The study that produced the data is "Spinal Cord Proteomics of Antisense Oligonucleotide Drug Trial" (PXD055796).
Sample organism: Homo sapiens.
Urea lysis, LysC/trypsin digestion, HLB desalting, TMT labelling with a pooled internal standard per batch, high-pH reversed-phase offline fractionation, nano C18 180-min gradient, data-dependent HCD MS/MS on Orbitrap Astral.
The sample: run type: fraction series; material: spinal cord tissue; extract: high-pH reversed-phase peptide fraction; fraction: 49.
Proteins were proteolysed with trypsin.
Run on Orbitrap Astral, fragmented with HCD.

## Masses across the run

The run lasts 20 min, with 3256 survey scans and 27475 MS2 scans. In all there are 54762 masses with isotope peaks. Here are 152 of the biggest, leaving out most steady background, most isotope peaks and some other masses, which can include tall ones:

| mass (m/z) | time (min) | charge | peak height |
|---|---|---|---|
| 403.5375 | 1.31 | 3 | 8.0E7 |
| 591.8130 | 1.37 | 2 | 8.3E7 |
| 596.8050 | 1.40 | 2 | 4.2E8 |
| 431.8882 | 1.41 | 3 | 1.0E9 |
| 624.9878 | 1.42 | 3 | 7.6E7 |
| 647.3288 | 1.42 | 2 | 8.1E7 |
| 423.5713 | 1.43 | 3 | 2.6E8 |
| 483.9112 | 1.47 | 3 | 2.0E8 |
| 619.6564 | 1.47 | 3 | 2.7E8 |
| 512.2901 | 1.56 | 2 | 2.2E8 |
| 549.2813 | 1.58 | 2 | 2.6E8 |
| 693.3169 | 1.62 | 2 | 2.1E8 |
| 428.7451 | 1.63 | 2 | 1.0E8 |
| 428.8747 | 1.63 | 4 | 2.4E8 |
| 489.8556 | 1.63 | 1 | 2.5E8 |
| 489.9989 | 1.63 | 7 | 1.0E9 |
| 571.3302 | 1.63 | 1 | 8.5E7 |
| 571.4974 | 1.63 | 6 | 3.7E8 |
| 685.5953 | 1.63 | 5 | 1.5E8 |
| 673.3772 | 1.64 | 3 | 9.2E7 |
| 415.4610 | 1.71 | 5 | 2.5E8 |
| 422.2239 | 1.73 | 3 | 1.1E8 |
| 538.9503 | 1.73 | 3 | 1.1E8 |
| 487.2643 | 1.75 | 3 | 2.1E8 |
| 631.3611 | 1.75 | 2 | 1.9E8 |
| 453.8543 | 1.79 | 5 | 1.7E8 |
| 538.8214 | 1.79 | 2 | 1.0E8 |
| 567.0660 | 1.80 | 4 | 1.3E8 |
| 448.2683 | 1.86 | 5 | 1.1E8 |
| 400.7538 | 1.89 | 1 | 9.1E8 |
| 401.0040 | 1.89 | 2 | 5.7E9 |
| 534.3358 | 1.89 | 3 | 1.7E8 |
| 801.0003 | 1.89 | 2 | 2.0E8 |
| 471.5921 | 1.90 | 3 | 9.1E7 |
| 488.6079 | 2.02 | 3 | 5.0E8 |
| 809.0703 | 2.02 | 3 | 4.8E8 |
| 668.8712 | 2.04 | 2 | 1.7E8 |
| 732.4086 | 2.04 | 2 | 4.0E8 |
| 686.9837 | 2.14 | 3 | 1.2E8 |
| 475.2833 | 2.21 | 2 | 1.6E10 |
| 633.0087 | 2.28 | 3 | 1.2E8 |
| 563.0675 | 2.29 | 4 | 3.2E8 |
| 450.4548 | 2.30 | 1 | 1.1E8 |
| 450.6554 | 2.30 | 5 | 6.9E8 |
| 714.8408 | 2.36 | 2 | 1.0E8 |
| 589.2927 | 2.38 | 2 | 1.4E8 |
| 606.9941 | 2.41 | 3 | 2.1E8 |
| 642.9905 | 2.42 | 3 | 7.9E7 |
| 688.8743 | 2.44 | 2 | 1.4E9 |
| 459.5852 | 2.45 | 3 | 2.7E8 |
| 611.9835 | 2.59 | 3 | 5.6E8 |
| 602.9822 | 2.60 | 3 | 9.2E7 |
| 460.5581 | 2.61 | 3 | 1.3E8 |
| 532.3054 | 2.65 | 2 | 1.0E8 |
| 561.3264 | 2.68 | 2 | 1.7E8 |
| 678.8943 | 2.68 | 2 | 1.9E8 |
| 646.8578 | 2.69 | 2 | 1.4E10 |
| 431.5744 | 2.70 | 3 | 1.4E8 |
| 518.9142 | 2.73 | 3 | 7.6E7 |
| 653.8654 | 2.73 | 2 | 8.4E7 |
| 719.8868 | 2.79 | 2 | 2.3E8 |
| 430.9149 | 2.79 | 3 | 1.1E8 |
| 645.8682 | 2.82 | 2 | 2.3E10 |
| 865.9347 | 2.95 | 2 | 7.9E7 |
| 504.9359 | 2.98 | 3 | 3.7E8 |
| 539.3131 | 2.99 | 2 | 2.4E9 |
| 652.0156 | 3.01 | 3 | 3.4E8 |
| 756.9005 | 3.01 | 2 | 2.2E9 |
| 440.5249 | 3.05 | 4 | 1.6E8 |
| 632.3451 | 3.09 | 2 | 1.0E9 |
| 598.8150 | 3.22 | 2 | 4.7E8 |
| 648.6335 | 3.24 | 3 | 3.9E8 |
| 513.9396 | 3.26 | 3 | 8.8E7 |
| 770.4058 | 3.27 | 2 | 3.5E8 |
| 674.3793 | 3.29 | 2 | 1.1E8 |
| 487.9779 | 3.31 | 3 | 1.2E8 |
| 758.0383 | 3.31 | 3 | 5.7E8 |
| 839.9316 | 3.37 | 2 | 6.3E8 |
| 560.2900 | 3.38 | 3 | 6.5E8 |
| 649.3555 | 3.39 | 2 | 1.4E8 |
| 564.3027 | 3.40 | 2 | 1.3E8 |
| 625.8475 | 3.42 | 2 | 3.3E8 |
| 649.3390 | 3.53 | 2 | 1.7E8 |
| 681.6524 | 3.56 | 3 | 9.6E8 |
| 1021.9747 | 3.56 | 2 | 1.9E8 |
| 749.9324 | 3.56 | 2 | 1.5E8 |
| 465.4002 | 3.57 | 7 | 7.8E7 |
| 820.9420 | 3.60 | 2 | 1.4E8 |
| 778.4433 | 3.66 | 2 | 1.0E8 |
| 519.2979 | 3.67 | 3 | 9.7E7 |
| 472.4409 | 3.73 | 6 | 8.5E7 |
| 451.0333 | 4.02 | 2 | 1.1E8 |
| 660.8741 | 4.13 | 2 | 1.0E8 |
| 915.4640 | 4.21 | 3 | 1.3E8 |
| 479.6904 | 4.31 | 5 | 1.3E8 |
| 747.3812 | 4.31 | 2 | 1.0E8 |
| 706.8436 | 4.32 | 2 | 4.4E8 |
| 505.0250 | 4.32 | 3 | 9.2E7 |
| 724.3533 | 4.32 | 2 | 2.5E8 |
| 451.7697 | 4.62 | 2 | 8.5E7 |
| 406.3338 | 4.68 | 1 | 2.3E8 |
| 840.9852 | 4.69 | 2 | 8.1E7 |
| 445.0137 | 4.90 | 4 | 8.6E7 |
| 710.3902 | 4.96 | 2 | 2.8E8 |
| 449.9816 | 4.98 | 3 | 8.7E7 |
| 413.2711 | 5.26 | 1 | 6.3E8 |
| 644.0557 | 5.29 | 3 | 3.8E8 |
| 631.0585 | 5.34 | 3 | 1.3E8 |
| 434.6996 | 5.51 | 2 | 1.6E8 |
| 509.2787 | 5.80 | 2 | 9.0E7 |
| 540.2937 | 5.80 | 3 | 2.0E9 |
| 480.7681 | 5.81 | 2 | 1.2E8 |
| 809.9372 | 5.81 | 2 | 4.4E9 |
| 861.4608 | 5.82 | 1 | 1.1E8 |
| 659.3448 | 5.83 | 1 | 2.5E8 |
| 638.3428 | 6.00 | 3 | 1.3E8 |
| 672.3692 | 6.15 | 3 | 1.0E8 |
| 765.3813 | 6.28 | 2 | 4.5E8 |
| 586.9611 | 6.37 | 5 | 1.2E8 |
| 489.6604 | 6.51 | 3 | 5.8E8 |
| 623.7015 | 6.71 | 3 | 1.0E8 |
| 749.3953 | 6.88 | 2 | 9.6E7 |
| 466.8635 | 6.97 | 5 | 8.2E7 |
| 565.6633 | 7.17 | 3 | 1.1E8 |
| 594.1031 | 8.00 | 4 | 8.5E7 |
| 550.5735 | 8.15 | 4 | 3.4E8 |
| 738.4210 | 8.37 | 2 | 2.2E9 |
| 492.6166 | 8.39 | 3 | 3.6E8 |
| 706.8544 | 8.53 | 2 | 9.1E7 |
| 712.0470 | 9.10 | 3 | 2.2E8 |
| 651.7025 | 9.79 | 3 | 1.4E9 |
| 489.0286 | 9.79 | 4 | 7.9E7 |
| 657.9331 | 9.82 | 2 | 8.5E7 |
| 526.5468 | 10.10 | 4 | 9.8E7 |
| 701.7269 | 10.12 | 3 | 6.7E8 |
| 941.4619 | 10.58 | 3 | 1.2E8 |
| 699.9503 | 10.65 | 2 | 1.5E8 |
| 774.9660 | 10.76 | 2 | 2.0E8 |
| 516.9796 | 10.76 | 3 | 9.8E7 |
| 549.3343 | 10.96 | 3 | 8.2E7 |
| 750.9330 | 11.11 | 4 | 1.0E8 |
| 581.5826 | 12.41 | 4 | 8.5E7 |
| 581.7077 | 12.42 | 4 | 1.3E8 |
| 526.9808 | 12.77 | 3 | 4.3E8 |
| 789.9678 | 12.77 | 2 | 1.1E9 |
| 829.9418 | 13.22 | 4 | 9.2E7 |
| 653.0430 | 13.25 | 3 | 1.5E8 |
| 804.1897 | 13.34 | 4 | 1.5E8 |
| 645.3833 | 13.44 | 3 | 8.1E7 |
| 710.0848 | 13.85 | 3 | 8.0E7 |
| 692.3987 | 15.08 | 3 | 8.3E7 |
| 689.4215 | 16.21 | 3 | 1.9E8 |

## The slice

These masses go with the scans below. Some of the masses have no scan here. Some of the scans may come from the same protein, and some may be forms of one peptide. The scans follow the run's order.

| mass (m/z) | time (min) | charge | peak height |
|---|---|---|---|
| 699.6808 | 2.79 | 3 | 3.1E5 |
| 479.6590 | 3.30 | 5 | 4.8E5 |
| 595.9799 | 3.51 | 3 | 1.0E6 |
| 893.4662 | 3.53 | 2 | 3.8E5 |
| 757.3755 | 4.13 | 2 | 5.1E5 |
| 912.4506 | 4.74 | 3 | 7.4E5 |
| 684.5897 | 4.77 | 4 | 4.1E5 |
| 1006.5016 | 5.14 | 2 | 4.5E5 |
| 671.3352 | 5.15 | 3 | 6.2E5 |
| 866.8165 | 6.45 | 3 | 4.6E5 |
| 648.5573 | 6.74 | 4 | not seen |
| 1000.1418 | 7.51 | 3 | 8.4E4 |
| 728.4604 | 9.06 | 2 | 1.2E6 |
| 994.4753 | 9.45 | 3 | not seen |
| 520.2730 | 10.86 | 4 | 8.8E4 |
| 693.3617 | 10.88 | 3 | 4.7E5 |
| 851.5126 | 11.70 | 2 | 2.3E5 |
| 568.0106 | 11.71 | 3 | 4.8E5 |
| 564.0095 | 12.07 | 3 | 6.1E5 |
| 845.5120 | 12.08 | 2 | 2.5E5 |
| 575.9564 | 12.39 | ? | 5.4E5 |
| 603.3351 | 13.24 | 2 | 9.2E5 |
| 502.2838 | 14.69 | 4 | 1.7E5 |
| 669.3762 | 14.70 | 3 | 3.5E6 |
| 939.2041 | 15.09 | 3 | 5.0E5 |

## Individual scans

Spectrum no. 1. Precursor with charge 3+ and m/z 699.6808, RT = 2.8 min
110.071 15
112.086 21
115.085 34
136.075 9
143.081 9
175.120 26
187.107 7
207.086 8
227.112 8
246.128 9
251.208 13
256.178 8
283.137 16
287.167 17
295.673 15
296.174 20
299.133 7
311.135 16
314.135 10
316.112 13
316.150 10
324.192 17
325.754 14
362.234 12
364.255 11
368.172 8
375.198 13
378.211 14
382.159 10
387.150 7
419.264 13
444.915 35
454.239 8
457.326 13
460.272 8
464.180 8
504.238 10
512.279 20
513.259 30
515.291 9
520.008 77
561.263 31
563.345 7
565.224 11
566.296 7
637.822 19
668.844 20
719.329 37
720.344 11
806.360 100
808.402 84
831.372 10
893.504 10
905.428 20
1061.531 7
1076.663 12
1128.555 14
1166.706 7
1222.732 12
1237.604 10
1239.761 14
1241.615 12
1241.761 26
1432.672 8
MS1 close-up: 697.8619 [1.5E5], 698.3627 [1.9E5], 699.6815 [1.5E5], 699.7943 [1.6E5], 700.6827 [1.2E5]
Peak annotations:
y1	175.120
y3	375.198
y4	504.238
y5	561.263
y7	719.329
y8	806.360
y9	905.428
b1	419.264
b5	808.402
y13-NH3	1432.672
y16-NH3++	831.372
b9-NH3++	637.822
a3	563.345
int GEE	316.112
int AGEE	387.150
Imm-R-NH3	112.086
Candidate peptides:
1) (+304.21)-NATGC(+57.02)LRN(+0.98)VSSAGEEAR: 90%

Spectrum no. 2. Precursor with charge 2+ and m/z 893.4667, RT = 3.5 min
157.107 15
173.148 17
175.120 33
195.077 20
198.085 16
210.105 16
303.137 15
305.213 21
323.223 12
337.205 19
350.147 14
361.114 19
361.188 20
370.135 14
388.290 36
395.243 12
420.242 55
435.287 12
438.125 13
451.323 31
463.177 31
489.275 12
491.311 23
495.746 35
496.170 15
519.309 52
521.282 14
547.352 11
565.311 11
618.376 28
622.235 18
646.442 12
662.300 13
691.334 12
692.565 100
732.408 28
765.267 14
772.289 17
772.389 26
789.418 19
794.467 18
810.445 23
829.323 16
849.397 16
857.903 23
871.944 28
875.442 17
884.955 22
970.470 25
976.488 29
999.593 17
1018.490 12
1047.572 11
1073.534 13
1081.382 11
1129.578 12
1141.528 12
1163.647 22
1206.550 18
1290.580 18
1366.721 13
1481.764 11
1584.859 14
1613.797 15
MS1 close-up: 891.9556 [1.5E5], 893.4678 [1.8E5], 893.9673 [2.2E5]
Peak annotations:
y1	451.323
y4	810.445
b1	420.242
b2	519.309
b3	618.376
b6	976.488
y2-H2O	547.352
a2	491.311
parent-NH3++	884.955
whole tag	305.213
Candidate peptides:
1) (+304.21)-DVVDENNMNK(+304.21): 95%

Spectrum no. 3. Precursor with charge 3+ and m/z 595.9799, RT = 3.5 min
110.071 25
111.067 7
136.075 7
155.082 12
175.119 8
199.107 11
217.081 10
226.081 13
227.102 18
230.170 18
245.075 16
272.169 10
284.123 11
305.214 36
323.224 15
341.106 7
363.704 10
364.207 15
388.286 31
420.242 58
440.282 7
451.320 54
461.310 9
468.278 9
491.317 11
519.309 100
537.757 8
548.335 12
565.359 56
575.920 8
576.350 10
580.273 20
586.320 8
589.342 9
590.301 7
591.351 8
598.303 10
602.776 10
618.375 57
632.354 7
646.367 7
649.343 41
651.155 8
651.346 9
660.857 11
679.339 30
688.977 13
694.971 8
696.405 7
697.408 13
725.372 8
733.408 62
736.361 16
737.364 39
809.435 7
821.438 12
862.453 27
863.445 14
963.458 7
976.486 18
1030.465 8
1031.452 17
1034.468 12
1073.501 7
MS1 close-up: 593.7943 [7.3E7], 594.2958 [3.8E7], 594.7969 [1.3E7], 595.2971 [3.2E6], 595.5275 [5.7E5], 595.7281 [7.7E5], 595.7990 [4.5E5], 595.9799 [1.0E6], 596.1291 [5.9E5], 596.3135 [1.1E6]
The same neutral mass as scan 2, in a different charge state and at about the same time. Shared peaks include scan 2's b1, b2, b3, b6 and y1.
Peak annotations:
y1	451.320
y2	565.359
y3	696.405
b1	420.242
b2	519.309
b3	618.375
b4	733.408
b5	862.453
b6	976.486
y2-NH3	548.335
b7-NH3	1073.501
a2	491.317
parent-NH3+++	590.301
int DE-CO	217.081
int DE	245.075
whole tag	305.214
Candidate peptides:
1) (+304.21)-DVVDENNMNK(+304.21): 99%

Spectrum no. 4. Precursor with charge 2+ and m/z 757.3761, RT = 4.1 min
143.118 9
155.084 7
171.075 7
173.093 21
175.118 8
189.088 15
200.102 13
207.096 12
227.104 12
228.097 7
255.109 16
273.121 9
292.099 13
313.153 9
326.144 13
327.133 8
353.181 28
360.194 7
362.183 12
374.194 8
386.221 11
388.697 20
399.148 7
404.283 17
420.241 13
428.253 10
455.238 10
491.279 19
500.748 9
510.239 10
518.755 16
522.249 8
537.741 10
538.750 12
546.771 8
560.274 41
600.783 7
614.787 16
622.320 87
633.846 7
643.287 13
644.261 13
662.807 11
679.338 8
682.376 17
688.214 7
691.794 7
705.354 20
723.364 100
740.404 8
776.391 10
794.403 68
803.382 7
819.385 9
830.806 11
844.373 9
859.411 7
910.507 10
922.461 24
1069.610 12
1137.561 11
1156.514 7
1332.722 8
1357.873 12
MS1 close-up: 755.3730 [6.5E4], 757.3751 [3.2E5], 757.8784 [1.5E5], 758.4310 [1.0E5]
Peak annotations:
y2	207.096
b1	420.241
b2	491.279
b3	622.320
b4	723.364
b5	794.403
b6	922.461
b8	1137.561
y2-H2O	189.088
b4-H2O	705.354
b5-H2O	776.391
int NTG-H2O	255.109
int NTG	273.121
Candidate peptides:
1) (+304.21)-DAMTAQNTGIST: 99%

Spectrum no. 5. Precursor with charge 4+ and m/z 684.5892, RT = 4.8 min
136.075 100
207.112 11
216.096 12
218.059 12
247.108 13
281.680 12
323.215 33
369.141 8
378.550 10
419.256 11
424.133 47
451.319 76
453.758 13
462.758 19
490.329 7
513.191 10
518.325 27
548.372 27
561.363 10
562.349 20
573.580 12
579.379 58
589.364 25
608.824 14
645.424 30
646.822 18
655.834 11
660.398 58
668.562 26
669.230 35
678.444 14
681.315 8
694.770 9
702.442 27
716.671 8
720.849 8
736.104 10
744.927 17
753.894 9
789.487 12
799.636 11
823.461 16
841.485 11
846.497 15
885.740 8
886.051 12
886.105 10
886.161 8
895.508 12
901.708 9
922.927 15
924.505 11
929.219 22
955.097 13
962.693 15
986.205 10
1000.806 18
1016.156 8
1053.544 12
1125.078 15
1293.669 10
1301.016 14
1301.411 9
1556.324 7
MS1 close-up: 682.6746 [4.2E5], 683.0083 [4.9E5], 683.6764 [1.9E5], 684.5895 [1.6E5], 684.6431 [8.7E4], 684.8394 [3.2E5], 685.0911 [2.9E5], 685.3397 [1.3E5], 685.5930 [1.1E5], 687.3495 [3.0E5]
Peak annotations:
y1	451.319
y2	579.379
y3	678.444
y5	895.508
b1	419.256
b2	518.325
b3	589.364
b4	660.398
b5	823.461
b6	924.505
b7	1053.544
y2-NH3	562.349
y2-NH3++	281.680
a2	490.329
a3	561.363
Imm-Y	136.075
Candidate peptides:
1) (+304.21)-NVAAYTEQEEADSQGC(+57.02)VQK(+304.21): 99%

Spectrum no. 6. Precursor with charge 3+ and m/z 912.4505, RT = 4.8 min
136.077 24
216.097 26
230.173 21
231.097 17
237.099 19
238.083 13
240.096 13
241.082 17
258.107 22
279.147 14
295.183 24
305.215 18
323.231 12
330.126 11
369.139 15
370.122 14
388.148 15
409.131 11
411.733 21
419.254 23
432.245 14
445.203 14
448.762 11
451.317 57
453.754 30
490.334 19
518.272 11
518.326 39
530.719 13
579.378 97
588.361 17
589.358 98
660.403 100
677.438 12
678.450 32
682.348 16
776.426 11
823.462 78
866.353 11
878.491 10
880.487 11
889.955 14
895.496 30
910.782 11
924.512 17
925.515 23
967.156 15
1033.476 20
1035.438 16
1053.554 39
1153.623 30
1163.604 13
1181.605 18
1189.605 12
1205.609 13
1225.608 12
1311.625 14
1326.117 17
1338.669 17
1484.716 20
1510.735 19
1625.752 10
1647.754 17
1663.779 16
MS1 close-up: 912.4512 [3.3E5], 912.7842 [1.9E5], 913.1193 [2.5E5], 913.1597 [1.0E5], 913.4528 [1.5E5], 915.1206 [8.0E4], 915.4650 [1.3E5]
Same neutral mass as scan 5, in a different charge state and at about the same time. Shared peaks include scan 5's b4, b5, b6, b7, y1, y2, y3 and y5.
Peak annotations:
y1	451.317
y2	579.378
y3	678.450
y5	895.496
y8	1225.608
b1	419.254
b2	518.326
b3	589.358
b4	660.403
b5	823.462
b6	924.512
b7	1053.554
b8	1181.605
b11	1510.735
b12	1625.752
b8-H2O	1163.604
a2	490.334
a8	1153.623
int SQ	216.097
int TE	231.097
int EQ-H2O	240.096
int EQ	258.107
int EEA	330.126
int DSQG	388.148
Imm-Y	136.077
whole tag	305.215
Candidate peptides:
1) (+304.21)-NVAAYTEQEEADSQGC(+57.02)VQK(+304.21): 99%

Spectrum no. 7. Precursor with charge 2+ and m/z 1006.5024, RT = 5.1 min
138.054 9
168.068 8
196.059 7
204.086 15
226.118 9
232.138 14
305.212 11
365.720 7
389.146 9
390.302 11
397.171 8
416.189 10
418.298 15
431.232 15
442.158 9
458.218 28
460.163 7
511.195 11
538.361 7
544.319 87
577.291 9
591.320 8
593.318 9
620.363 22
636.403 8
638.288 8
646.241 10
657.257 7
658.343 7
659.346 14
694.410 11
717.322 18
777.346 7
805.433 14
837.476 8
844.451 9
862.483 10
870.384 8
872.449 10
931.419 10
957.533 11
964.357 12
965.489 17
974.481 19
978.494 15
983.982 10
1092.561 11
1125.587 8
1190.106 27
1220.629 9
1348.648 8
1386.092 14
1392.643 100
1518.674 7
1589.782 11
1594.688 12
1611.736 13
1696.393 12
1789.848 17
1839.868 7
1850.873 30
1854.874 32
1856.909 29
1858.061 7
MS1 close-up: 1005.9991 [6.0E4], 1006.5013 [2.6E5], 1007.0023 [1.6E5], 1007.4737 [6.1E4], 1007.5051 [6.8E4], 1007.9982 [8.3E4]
Peak annotations:
y2	232.138
y4	431.232
y5	544.319
y6	659.346
y13	1392.643
y15	1594.688
b1	418.298
b3	620.363
b5	805.433
b6-H2O	844.451
b8-H2O	1092.561
b9-H2O	1220.629
a1	390.302
int TQDD	460.163
whole tag	305.212
Candidate peptides:
1) (+304.21)-LSDGQGFTQDDIQAGR: 90%

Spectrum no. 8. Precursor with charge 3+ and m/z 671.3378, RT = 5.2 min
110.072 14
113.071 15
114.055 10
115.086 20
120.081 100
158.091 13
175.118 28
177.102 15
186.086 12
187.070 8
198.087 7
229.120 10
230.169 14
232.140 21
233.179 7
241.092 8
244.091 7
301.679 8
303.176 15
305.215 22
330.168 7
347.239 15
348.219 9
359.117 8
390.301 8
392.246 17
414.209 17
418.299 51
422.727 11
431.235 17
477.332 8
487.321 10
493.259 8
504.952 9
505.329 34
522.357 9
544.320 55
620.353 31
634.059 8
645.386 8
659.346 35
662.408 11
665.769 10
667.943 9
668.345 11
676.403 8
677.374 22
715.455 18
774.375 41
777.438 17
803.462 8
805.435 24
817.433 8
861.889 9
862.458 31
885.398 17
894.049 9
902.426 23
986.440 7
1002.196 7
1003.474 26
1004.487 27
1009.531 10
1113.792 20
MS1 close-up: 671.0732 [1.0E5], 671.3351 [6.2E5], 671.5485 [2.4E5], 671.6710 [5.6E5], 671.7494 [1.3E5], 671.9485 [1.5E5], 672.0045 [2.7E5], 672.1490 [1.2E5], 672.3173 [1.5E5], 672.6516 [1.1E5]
Same neutral mass as scan 7, in a different charge state and at about the same time. Recurring here: scan 7's b1, b3, b5, y2, y4, y5 and y6.
Peak annotations:
y1	175.118
y2	232.140
y3	303.176
y4	431.235
y5	544.320
y6	659.346
y7	774.375
y8	902.426
y9	1003.474
b1	418.299
b2	505.329
b3	620.353
b4	677.374
b5	805.435
b6	862.458
b7	1009.531
y1-NH3	158.091
y4-NH3	414.209
y8-NH3	885.398
y9-NH3	986.440
b2-H2O	487.321
a1	390.301
a2	477.332
a5	777.438
int GQ	186.086
int DI	229.120
int QD	244.091
int QDD	359.117
Imm-F	120.081
whole tag	305.215
Candidate peptides:
1) (+304.21)-LSDGQGFTQDDIQAGR: 99%

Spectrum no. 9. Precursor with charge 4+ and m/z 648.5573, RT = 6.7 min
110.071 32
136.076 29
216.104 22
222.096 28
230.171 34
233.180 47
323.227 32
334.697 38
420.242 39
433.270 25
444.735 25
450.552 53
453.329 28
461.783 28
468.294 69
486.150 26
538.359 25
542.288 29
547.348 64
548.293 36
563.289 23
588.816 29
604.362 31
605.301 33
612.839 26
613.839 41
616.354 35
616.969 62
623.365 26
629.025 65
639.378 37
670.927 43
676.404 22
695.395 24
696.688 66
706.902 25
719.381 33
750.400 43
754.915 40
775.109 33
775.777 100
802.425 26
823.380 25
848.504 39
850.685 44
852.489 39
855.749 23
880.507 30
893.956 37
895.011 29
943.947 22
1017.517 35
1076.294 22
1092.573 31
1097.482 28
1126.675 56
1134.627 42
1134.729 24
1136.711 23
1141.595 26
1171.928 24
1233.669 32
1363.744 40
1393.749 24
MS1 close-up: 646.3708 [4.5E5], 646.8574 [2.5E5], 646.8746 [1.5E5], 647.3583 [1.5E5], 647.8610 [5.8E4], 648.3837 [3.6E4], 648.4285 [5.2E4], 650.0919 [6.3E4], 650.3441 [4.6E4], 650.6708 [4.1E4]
Peak annotations:
b5++	444.735
b6	1017.517
y4-NH3	563.289
y8-NH3	1097.482
Imm-H	110.071
Imm-Y	136.076
Candidate peptides:
1) (+304.21)-TVHDMEQFGQQQYDIYER: 60%

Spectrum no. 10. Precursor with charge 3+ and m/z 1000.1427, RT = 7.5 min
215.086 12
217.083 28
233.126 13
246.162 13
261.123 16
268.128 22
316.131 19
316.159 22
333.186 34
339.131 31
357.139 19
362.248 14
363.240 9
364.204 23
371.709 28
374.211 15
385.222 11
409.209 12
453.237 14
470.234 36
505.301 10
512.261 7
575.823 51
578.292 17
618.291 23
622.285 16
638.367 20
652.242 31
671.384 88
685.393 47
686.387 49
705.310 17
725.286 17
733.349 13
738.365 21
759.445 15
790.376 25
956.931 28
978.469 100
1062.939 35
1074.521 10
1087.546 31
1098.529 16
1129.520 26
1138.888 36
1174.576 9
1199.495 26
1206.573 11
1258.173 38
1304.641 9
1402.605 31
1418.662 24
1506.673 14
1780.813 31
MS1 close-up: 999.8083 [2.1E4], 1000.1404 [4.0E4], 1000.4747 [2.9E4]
Peak annotations:
y3	333.186
y6	671.384
y10	1087.546
y11	1174.576
y13	1418.662
b4	685.393
b9	1206.573
y3-NH3	316.159
Candidate peptides:
1) (+304.21)-GPPEGSETM(+15.99)PYIDESPTMSPQLSAR with an M+1 precursor: 85%

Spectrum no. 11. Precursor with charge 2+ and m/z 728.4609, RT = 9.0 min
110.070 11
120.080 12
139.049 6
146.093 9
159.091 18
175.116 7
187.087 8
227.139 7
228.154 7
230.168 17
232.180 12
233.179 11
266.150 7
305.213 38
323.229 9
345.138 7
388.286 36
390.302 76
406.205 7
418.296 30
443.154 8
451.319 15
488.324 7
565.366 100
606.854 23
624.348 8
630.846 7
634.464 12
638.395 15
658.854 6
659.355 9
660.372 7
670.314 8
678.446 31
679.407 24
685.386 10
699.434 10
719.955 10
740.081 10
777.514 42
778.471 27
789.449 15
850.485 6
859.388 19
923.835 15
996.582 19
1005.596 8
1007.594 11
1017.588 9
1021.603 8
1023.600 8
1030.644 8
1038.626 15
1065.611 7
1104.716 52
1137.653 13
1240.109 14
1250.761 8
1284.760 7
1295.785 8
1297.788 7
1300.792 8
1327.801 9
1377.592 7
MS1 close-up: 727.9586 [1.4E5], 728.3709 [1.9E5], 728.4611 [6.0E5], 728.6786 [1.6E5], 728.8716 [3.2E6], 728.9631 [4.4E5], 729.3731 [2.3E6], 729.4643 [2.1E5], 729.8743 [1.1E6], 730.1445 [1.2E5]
Peak annotations:
y1	451.319
y3	679.407
y4	778.471
y6	1038.626
b1	418.296
b2	565.366
b3	678.446
b4	777.514
b6	1005.596
y6-NH3	1021.603
a1	390.302
parent-NH3++	719.955
Imm-F	120.080
whole tag	305.213
Candidate peptides:
1) (+304.21)-LFLVNNK(+304.21): 90%

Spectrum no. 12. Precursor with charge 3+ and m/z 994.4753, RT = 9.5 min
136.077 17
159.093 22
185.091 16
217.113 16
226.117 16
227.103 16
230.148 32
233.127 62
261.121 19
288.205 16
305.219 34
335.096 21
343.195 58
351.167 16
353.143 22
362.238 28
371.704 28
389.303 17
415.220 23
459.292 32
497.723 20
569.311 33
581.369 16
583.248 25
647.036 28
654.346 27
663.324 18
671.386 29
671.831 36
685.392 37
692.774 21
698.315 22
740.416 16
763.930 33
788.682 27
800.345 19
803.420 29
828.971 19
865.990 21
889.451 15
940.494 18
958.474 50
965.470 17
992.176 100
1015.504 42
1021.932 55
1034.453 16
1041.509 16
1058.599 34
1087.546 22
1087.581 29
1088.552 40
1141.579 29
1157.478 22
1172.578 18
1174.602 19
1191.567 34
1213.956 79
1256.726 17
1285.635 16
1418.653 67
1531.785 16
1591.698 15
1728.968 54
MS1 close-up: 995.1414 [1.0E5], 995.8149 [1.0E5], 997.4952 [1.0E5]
Peak annotations:
y6	671.386
y8	889.451
y10	1087.546
y11	1174.602
y13	1418.653
b1	362.238
b2	459.292
b4	685.392
b7	958.474
y6-NH3	654.346
y7-H2O	740.416
y12-H2O	1285.635
b8-H2O	1041.509
b9-H2O	1172.578
Imm-Y	136.077
Candidate peptides:
1) (+304.21)-GPPEGSETMPYIDESPTMSPQLSAR: 90%

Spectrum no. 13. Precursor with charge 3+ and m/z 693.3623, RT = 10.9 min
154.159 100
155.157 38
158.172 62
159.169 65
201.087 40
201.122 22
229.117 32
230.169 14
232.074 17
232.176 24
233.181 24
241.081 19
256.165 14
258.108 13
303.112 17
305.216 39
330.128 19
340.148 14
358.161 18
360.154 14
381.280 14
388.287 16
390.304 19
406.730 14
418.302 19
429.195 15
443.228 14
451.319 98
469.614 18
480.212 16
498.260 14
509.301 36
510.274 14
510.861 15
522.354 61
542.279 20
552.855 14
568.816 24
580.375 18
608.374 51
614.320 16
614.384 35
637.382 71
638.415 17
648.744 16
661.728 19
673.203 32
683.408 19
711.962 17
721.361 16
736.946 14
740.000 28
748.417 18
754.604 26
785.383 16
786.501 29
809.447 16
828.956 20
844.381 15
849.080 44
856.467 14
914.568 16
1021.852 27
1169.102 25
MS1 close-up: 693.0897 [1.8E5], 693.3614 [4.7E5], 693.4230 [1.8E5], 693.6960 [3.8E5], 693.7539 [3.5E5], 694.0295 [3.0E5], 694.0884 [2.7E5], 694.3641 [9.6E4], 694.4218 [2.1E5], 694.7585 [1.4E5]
Peak annotations:
y1	451.319
y2	522.354
y3	637.382
b2	229.117
b3	358.161
b4	429.195
b5	542.279
b8	844.381
y4-NH3	748.417
b3-H2O	340.148
a2	201.122
int ALA	256.165
int AC(+57.02)A	303.112
int EEA	330.128
Candidate peptides:
1) VEEALAC(+57.02)AVQELQDAK(+304.21): 99%

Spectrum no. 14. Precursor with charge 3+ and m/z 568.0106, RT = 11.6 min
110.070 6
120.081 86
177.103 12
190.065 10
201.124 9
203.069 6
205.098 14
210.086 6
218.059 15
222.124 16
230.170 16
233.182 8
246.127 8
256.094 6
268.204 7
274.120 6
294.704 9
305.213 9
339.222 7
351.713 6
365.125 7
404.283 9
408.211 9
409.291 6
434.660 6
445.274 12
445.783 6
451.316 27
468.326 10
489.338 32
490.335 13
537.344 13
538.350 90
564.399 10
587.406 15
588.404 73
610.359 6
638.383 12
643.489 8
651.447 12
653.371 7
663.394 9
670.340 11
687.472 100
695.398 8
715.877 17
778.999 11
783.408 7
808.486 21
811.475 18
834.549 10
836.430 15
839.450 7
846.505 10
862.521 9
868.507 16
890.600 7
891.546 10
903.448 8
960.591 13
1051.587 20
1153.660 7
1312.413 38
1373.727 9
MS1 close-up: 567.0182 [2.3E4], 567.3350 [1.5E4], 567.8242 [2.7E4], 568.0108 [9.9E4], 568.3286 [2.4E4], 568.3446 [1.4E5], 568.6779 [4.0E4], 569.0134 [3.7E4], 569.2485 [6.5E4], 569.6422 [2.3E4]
Peak annotations:
y1	451.316
y2	538.350
y3	651.447
y4	811.475
b2	489.338
b3	588.404
b4	687.472
b5	834.549
b6	891.546
b7	1051.587
int FG-CO	177.103
int GC(+57.02)-CO	190.065
int IS	201.124
int FG	205.098
int GC(+57.02)	218.059
int C(+57.02)I-CO	246.127
int C(+57.02)I	274.120
int FGC(+57.02)	365.125
Imm-F	120.081
whole tag	305.213
Candidate peptides:
1) (+304.21)-ALVVFGC(+57.02)ISK(+304.21): 99%

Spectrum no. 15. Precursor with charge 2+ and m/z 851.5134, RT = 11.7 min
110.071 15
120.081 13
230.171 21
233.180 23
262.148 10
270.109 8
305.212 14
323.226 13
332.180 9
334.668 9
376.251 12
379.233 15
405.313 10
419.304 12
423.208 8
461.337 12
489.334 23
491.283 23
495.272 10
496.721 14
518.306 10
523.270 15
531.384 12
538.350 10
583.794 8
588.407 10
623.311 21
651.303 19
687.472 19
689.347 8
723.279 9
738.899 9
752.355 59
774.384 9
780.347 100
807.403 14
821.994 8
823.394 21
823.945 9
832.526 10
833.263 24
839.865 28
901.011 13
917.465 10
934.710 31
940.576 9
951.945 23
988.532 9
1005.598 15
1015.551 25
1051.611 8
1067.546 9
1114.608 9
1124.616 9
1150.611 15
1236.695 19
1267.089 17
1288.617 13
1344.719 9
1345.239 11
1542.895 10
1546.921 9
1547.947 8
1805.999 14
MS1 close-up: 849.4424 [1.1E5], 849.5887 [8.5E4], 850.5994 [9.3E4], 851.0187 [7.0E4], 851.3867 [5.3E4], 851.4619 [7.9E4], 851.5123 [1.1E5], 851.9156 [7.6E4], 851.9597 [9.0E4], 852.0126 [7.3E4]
The same neutral mass as scan 14, at another charge and at about the same time. The peaks in common include scan 14's b2, b3, b4 and y2.
Peak annotations:
y2	538.350
y6	1015.551
y7	1114.608
b1	376.251
b2	489.334
b3	588.407
b4	687.472
a2	461.337
Imm-F	120.081
whole tag	305.212
Candidate peptides:
1) (+304.21)-ALVVFGC(+57.02)ISK(+304.21): 90%

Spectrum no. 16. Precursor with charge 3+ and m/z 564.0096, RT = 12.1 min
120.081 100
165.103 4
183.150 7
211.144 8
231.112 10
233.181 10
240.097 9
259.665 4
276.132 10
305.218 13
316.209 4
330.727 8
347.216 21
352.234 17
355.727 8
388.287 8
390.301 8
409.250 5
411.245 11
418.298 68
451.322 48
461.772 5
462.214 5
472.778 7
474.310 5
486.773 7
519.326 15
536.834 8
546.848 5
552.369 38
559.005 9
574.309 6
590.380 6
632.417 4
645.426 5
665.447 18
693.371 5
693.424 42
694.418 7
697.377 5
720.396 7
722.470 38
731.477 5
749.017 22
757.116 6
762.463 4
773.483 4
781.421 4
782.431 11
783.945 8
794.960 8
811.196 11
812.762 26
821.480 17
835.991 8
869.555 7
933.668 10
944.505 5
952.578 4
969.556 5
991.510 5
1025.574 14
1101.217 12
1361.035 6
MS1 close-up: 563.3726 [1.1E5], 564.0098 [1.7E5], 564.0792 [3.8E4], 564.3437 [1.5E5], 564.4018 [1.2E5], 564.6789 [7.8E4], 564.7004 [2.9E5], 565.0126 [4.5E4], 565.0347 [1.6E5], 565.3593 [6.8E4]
Peak annotations:
y1	451.322
y2	552.369
y3	665.447
y4	722.470
y5	869.555
b1	418.298
b3	693.424
b4	821.480
b6	1025.574
a1	390.301
int FQ	276.132
Imm-F	120.081
Candidate peptides:
1) (+304.21)-LFQQFGLTK(+304.21): 99%

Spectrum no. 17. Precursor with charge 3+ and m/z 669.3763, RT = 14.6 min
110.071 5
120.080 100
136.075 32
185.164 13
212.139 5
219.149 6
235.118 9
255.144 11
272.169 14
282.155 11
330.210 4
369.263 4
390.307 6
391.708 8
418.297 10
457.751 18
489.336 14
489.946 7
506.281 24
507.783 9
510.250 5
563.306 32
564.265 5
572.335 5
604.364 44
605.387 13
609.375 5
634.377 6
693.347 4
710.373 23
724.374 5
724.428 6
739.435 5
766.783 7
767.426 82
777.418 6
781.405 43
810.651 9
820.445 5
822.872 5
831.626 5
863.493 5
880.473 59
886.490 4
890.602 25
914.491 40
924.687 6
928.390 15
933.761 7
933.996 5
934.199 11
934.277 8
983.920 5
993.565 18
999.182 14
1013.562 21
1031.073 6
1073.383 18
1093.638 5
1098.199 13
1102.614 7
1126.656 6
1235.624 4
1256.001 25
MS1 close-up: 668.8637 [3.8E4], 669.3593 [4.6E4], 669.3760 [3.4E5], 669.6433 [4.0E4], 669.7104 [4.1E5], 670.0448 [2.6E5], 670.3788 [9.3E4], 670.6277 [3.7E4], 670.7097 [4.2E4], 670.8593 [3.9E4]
Peak annotations:
y2	272.169
y4	506.281
y5	563.306
y5++	282.155
y6	710.373
y7	781.405
y8	880.473
y9	993.565
b1	418.297
b2	489.336
b3	604.364
b4	767.426
b5	914.491
b6	1013.562
b7	1126.656
y2-NH3	255.144
y6-NH3	693.347
a1	390.307
a4	739.435
int PH	235.118
Imm-H	110.071
Imm-F	120.080
Imm-Y	136.075
Candidate peptides:
1) (+304.21)-LADYFVLVAFGPHPR: 99%

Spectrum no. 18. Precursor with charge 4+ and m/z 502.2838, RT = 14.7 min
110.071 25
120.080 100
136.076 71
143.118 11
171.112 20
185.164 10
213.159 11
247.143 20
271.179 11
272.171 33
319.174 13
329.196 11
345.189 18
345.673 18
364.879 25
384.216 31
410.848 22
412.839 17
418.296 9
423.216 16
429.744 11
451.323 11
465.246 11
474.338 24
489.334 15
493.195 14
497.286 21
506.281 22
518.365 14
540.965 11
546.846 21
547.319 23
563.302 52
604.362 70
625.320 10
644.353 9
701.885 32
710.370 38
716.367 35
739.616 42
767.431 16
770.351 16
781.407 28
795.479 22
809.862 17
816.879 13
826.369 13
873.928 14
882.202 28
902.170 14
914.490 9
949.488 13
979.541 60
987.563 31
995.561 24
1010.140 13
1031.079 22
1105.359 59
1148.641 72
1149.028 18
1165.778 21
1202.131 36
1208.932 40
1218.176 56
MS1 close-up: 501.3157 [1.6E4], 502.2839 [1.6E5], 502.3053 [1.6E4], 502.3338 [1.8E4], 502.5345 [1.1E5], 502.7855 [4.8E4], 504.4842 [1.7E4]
Same neutral mass as scan 17, in a different charge state and at about the same time. Shared peaks include that scan's b2, b3, b5, y2, y4, y5, y6 and y7.
Peak annotations:
y2	272.171
y4	506.281
y5	563.302
y6	710.370
y7	781.407
y9++	497.286
y10+++	364.879
y12++	701.885
b1	418.296
b2	489.334
b3	604.362
b5	914.490
Imm-H	110.071
Imm-F	120.080
Imm-Y	136.076
Candidate peptides:
1) (+304.21)-LADYFVLVAFGPHPR: 99%

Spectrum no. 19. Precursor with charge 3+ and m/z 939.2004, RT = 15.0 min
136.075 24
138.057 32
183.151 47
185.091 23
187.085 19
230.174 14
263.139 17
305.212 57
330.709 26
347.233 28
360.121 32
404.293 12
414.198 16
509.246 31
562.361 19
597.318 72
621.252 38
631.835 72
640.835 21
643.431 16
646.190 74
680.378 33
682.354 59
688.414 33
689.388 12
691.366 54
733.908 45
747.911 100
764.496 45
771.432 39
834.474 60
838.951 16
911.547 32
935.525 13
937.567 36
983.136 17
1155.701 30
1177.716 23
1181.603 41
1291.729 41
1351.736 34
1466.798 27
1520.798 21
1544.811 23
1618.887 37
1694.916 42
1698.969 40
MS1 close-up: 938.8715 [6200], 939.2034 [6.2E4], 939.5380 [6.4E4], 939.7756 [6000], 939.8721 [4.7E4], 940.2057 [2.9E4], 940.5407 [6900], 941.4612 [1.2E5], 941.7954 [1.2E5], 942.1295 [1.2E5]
Peak annotations:
y3++	347.233
y4	764.496
y5	911.547
b7++	597.318
b8++	640.835
b9++	691.366
b10++	747.911
b12	1694.916
b3-NH3	688.414
b8-H2O++	631.835
b9-H2O++	682.354
b12-H2O++	838.951
whole tag	305.212
Candidate peptides:
1) (+304.21)-RPFSQC(+57.02)LSTIISPLFAELK(+304.21): 50%

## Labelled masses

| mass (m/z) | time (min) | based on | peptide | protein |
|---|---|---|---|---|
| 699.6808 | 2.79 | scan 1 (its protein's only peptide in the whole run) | (+304.21)-NATGC(+57.02)LRN(+0.98)VSSAGEEAR | CTNND2 (rests on one peptide) |
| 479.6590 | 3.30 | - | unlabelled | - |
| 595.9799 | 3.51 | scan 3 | (+304.21)-DVVDENNMNK(+304.21) | NF1 |
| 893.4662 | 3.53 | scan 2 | (+304.21)-DVVDENNMNK(+304.21) | NF1 |
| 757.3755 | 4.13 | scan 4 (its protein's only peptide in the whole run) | (+304.21)-DAMTAQNTGIST | CTNND2 (rests on one peptide) |
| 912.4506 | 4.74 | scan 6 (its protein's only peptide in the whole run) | (+304.21)-NVAAYTEQEEADSQGC(+57.02)VQK(+304.21) | GOLGA4 (rests on one peptide) |
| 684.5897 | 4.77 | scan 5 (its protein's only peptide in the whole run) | (+304.21)-NVAAYTEQEEADSQGC(+57.02)VQK(+304.21) | GOLGA4 (rests on one peptide) |
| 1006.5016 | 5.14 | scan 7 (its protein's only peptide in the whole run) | (+304.21)-LSDGQGFTQDDIQAGR | CSPG4 (rests on one peptide) |
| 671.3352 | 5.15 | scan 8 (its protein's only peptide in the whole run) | (+304.21)-LSDGQGFTQDDIQAGR | CSPG4 (rests on one peptide) |
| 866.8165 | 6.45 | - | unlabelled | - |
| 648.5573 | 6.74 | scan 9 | (+304.21)-TVHDMEQFGQQQYDIYER (uncertain) | PKP4, if the peptide is right |
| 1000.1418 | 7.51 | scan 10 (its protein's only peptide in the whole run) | (+304.21)-GPPEGSETM(+15.99)PYIDESPTMSPQLSAR with an M+1 precursor | ABR (rests on one peptide) |
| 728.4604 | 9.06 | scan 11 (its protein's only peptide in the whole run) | (+304.21)-LFLVNNK(+304.21) | PPP1R7 (rests on one peptide) |
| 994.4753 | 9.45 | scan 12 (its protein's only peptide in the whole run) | (+304.21)-GPPEGSETMPYIDESPTMSPQLSAR | ABR (rests on one peptide) |
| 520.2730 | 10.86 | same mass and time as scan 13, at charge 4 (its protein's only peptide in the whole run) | VEEALAC(+57.02)AVQELQDAK(+304.21) | FYCO1 (rests on one peptide) |
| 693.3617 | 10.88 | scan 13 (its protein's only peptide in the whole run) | VEEALAC(+57.02)AVQELQDAK(+304.21) | FYCO1 (rests on one peptide) |
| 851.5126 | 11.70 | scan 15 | (+304.21)-ALVVFGC(+57.02)ISK(+304.21) | NF1 |
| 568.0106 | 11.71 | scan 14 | (+304.21)-ALVVFGC(+57.02)ISK(+304.21) | NF1 |
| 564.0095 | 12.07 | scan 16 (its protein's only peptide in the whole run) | (+304.21)-LFQQFGLTK(+304.21) | PDIA2 (rests on one peptide) |
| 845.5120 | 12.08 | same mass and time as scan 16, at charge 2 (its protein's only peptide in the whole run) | (+304.21)-LFQQFGLTK(+304.21) | PDIA2 (rests on one peptide) |
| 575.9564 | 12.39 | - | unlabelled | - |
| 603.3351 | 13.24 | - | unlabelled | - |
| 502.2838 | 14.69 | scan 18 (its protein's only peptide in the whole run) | (+304.21)-LADYFVLVAFGPHPR | SBF1 (rests on one peptide) |
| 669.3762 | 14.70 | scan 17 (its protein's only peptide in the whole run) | (+304.21)-LADYFVLVAFGPHPR | SBF1 (rests on one peptide) |
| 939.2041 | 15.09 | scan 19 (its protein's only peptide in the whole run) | (+304.21)-RPFSQC(+57.02)LSTIISPLFAELK(+304.21) (uncertain) | STK24, if the peptide is right (rests on one peptide) |

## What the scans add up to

- Scans 1 and 4: 2 peptides of Catenin delta-2 (CTNND2, Q9UQB3). These scans cover residues 714-730 and 1111-1122 of its 1225 residues.
- Scans 2, 3, 14 and 15: 2 peptides of Neurofibromin (NF1, P21359). These scans cover residues 287-296 and 2248-2257 of its 2839 residues.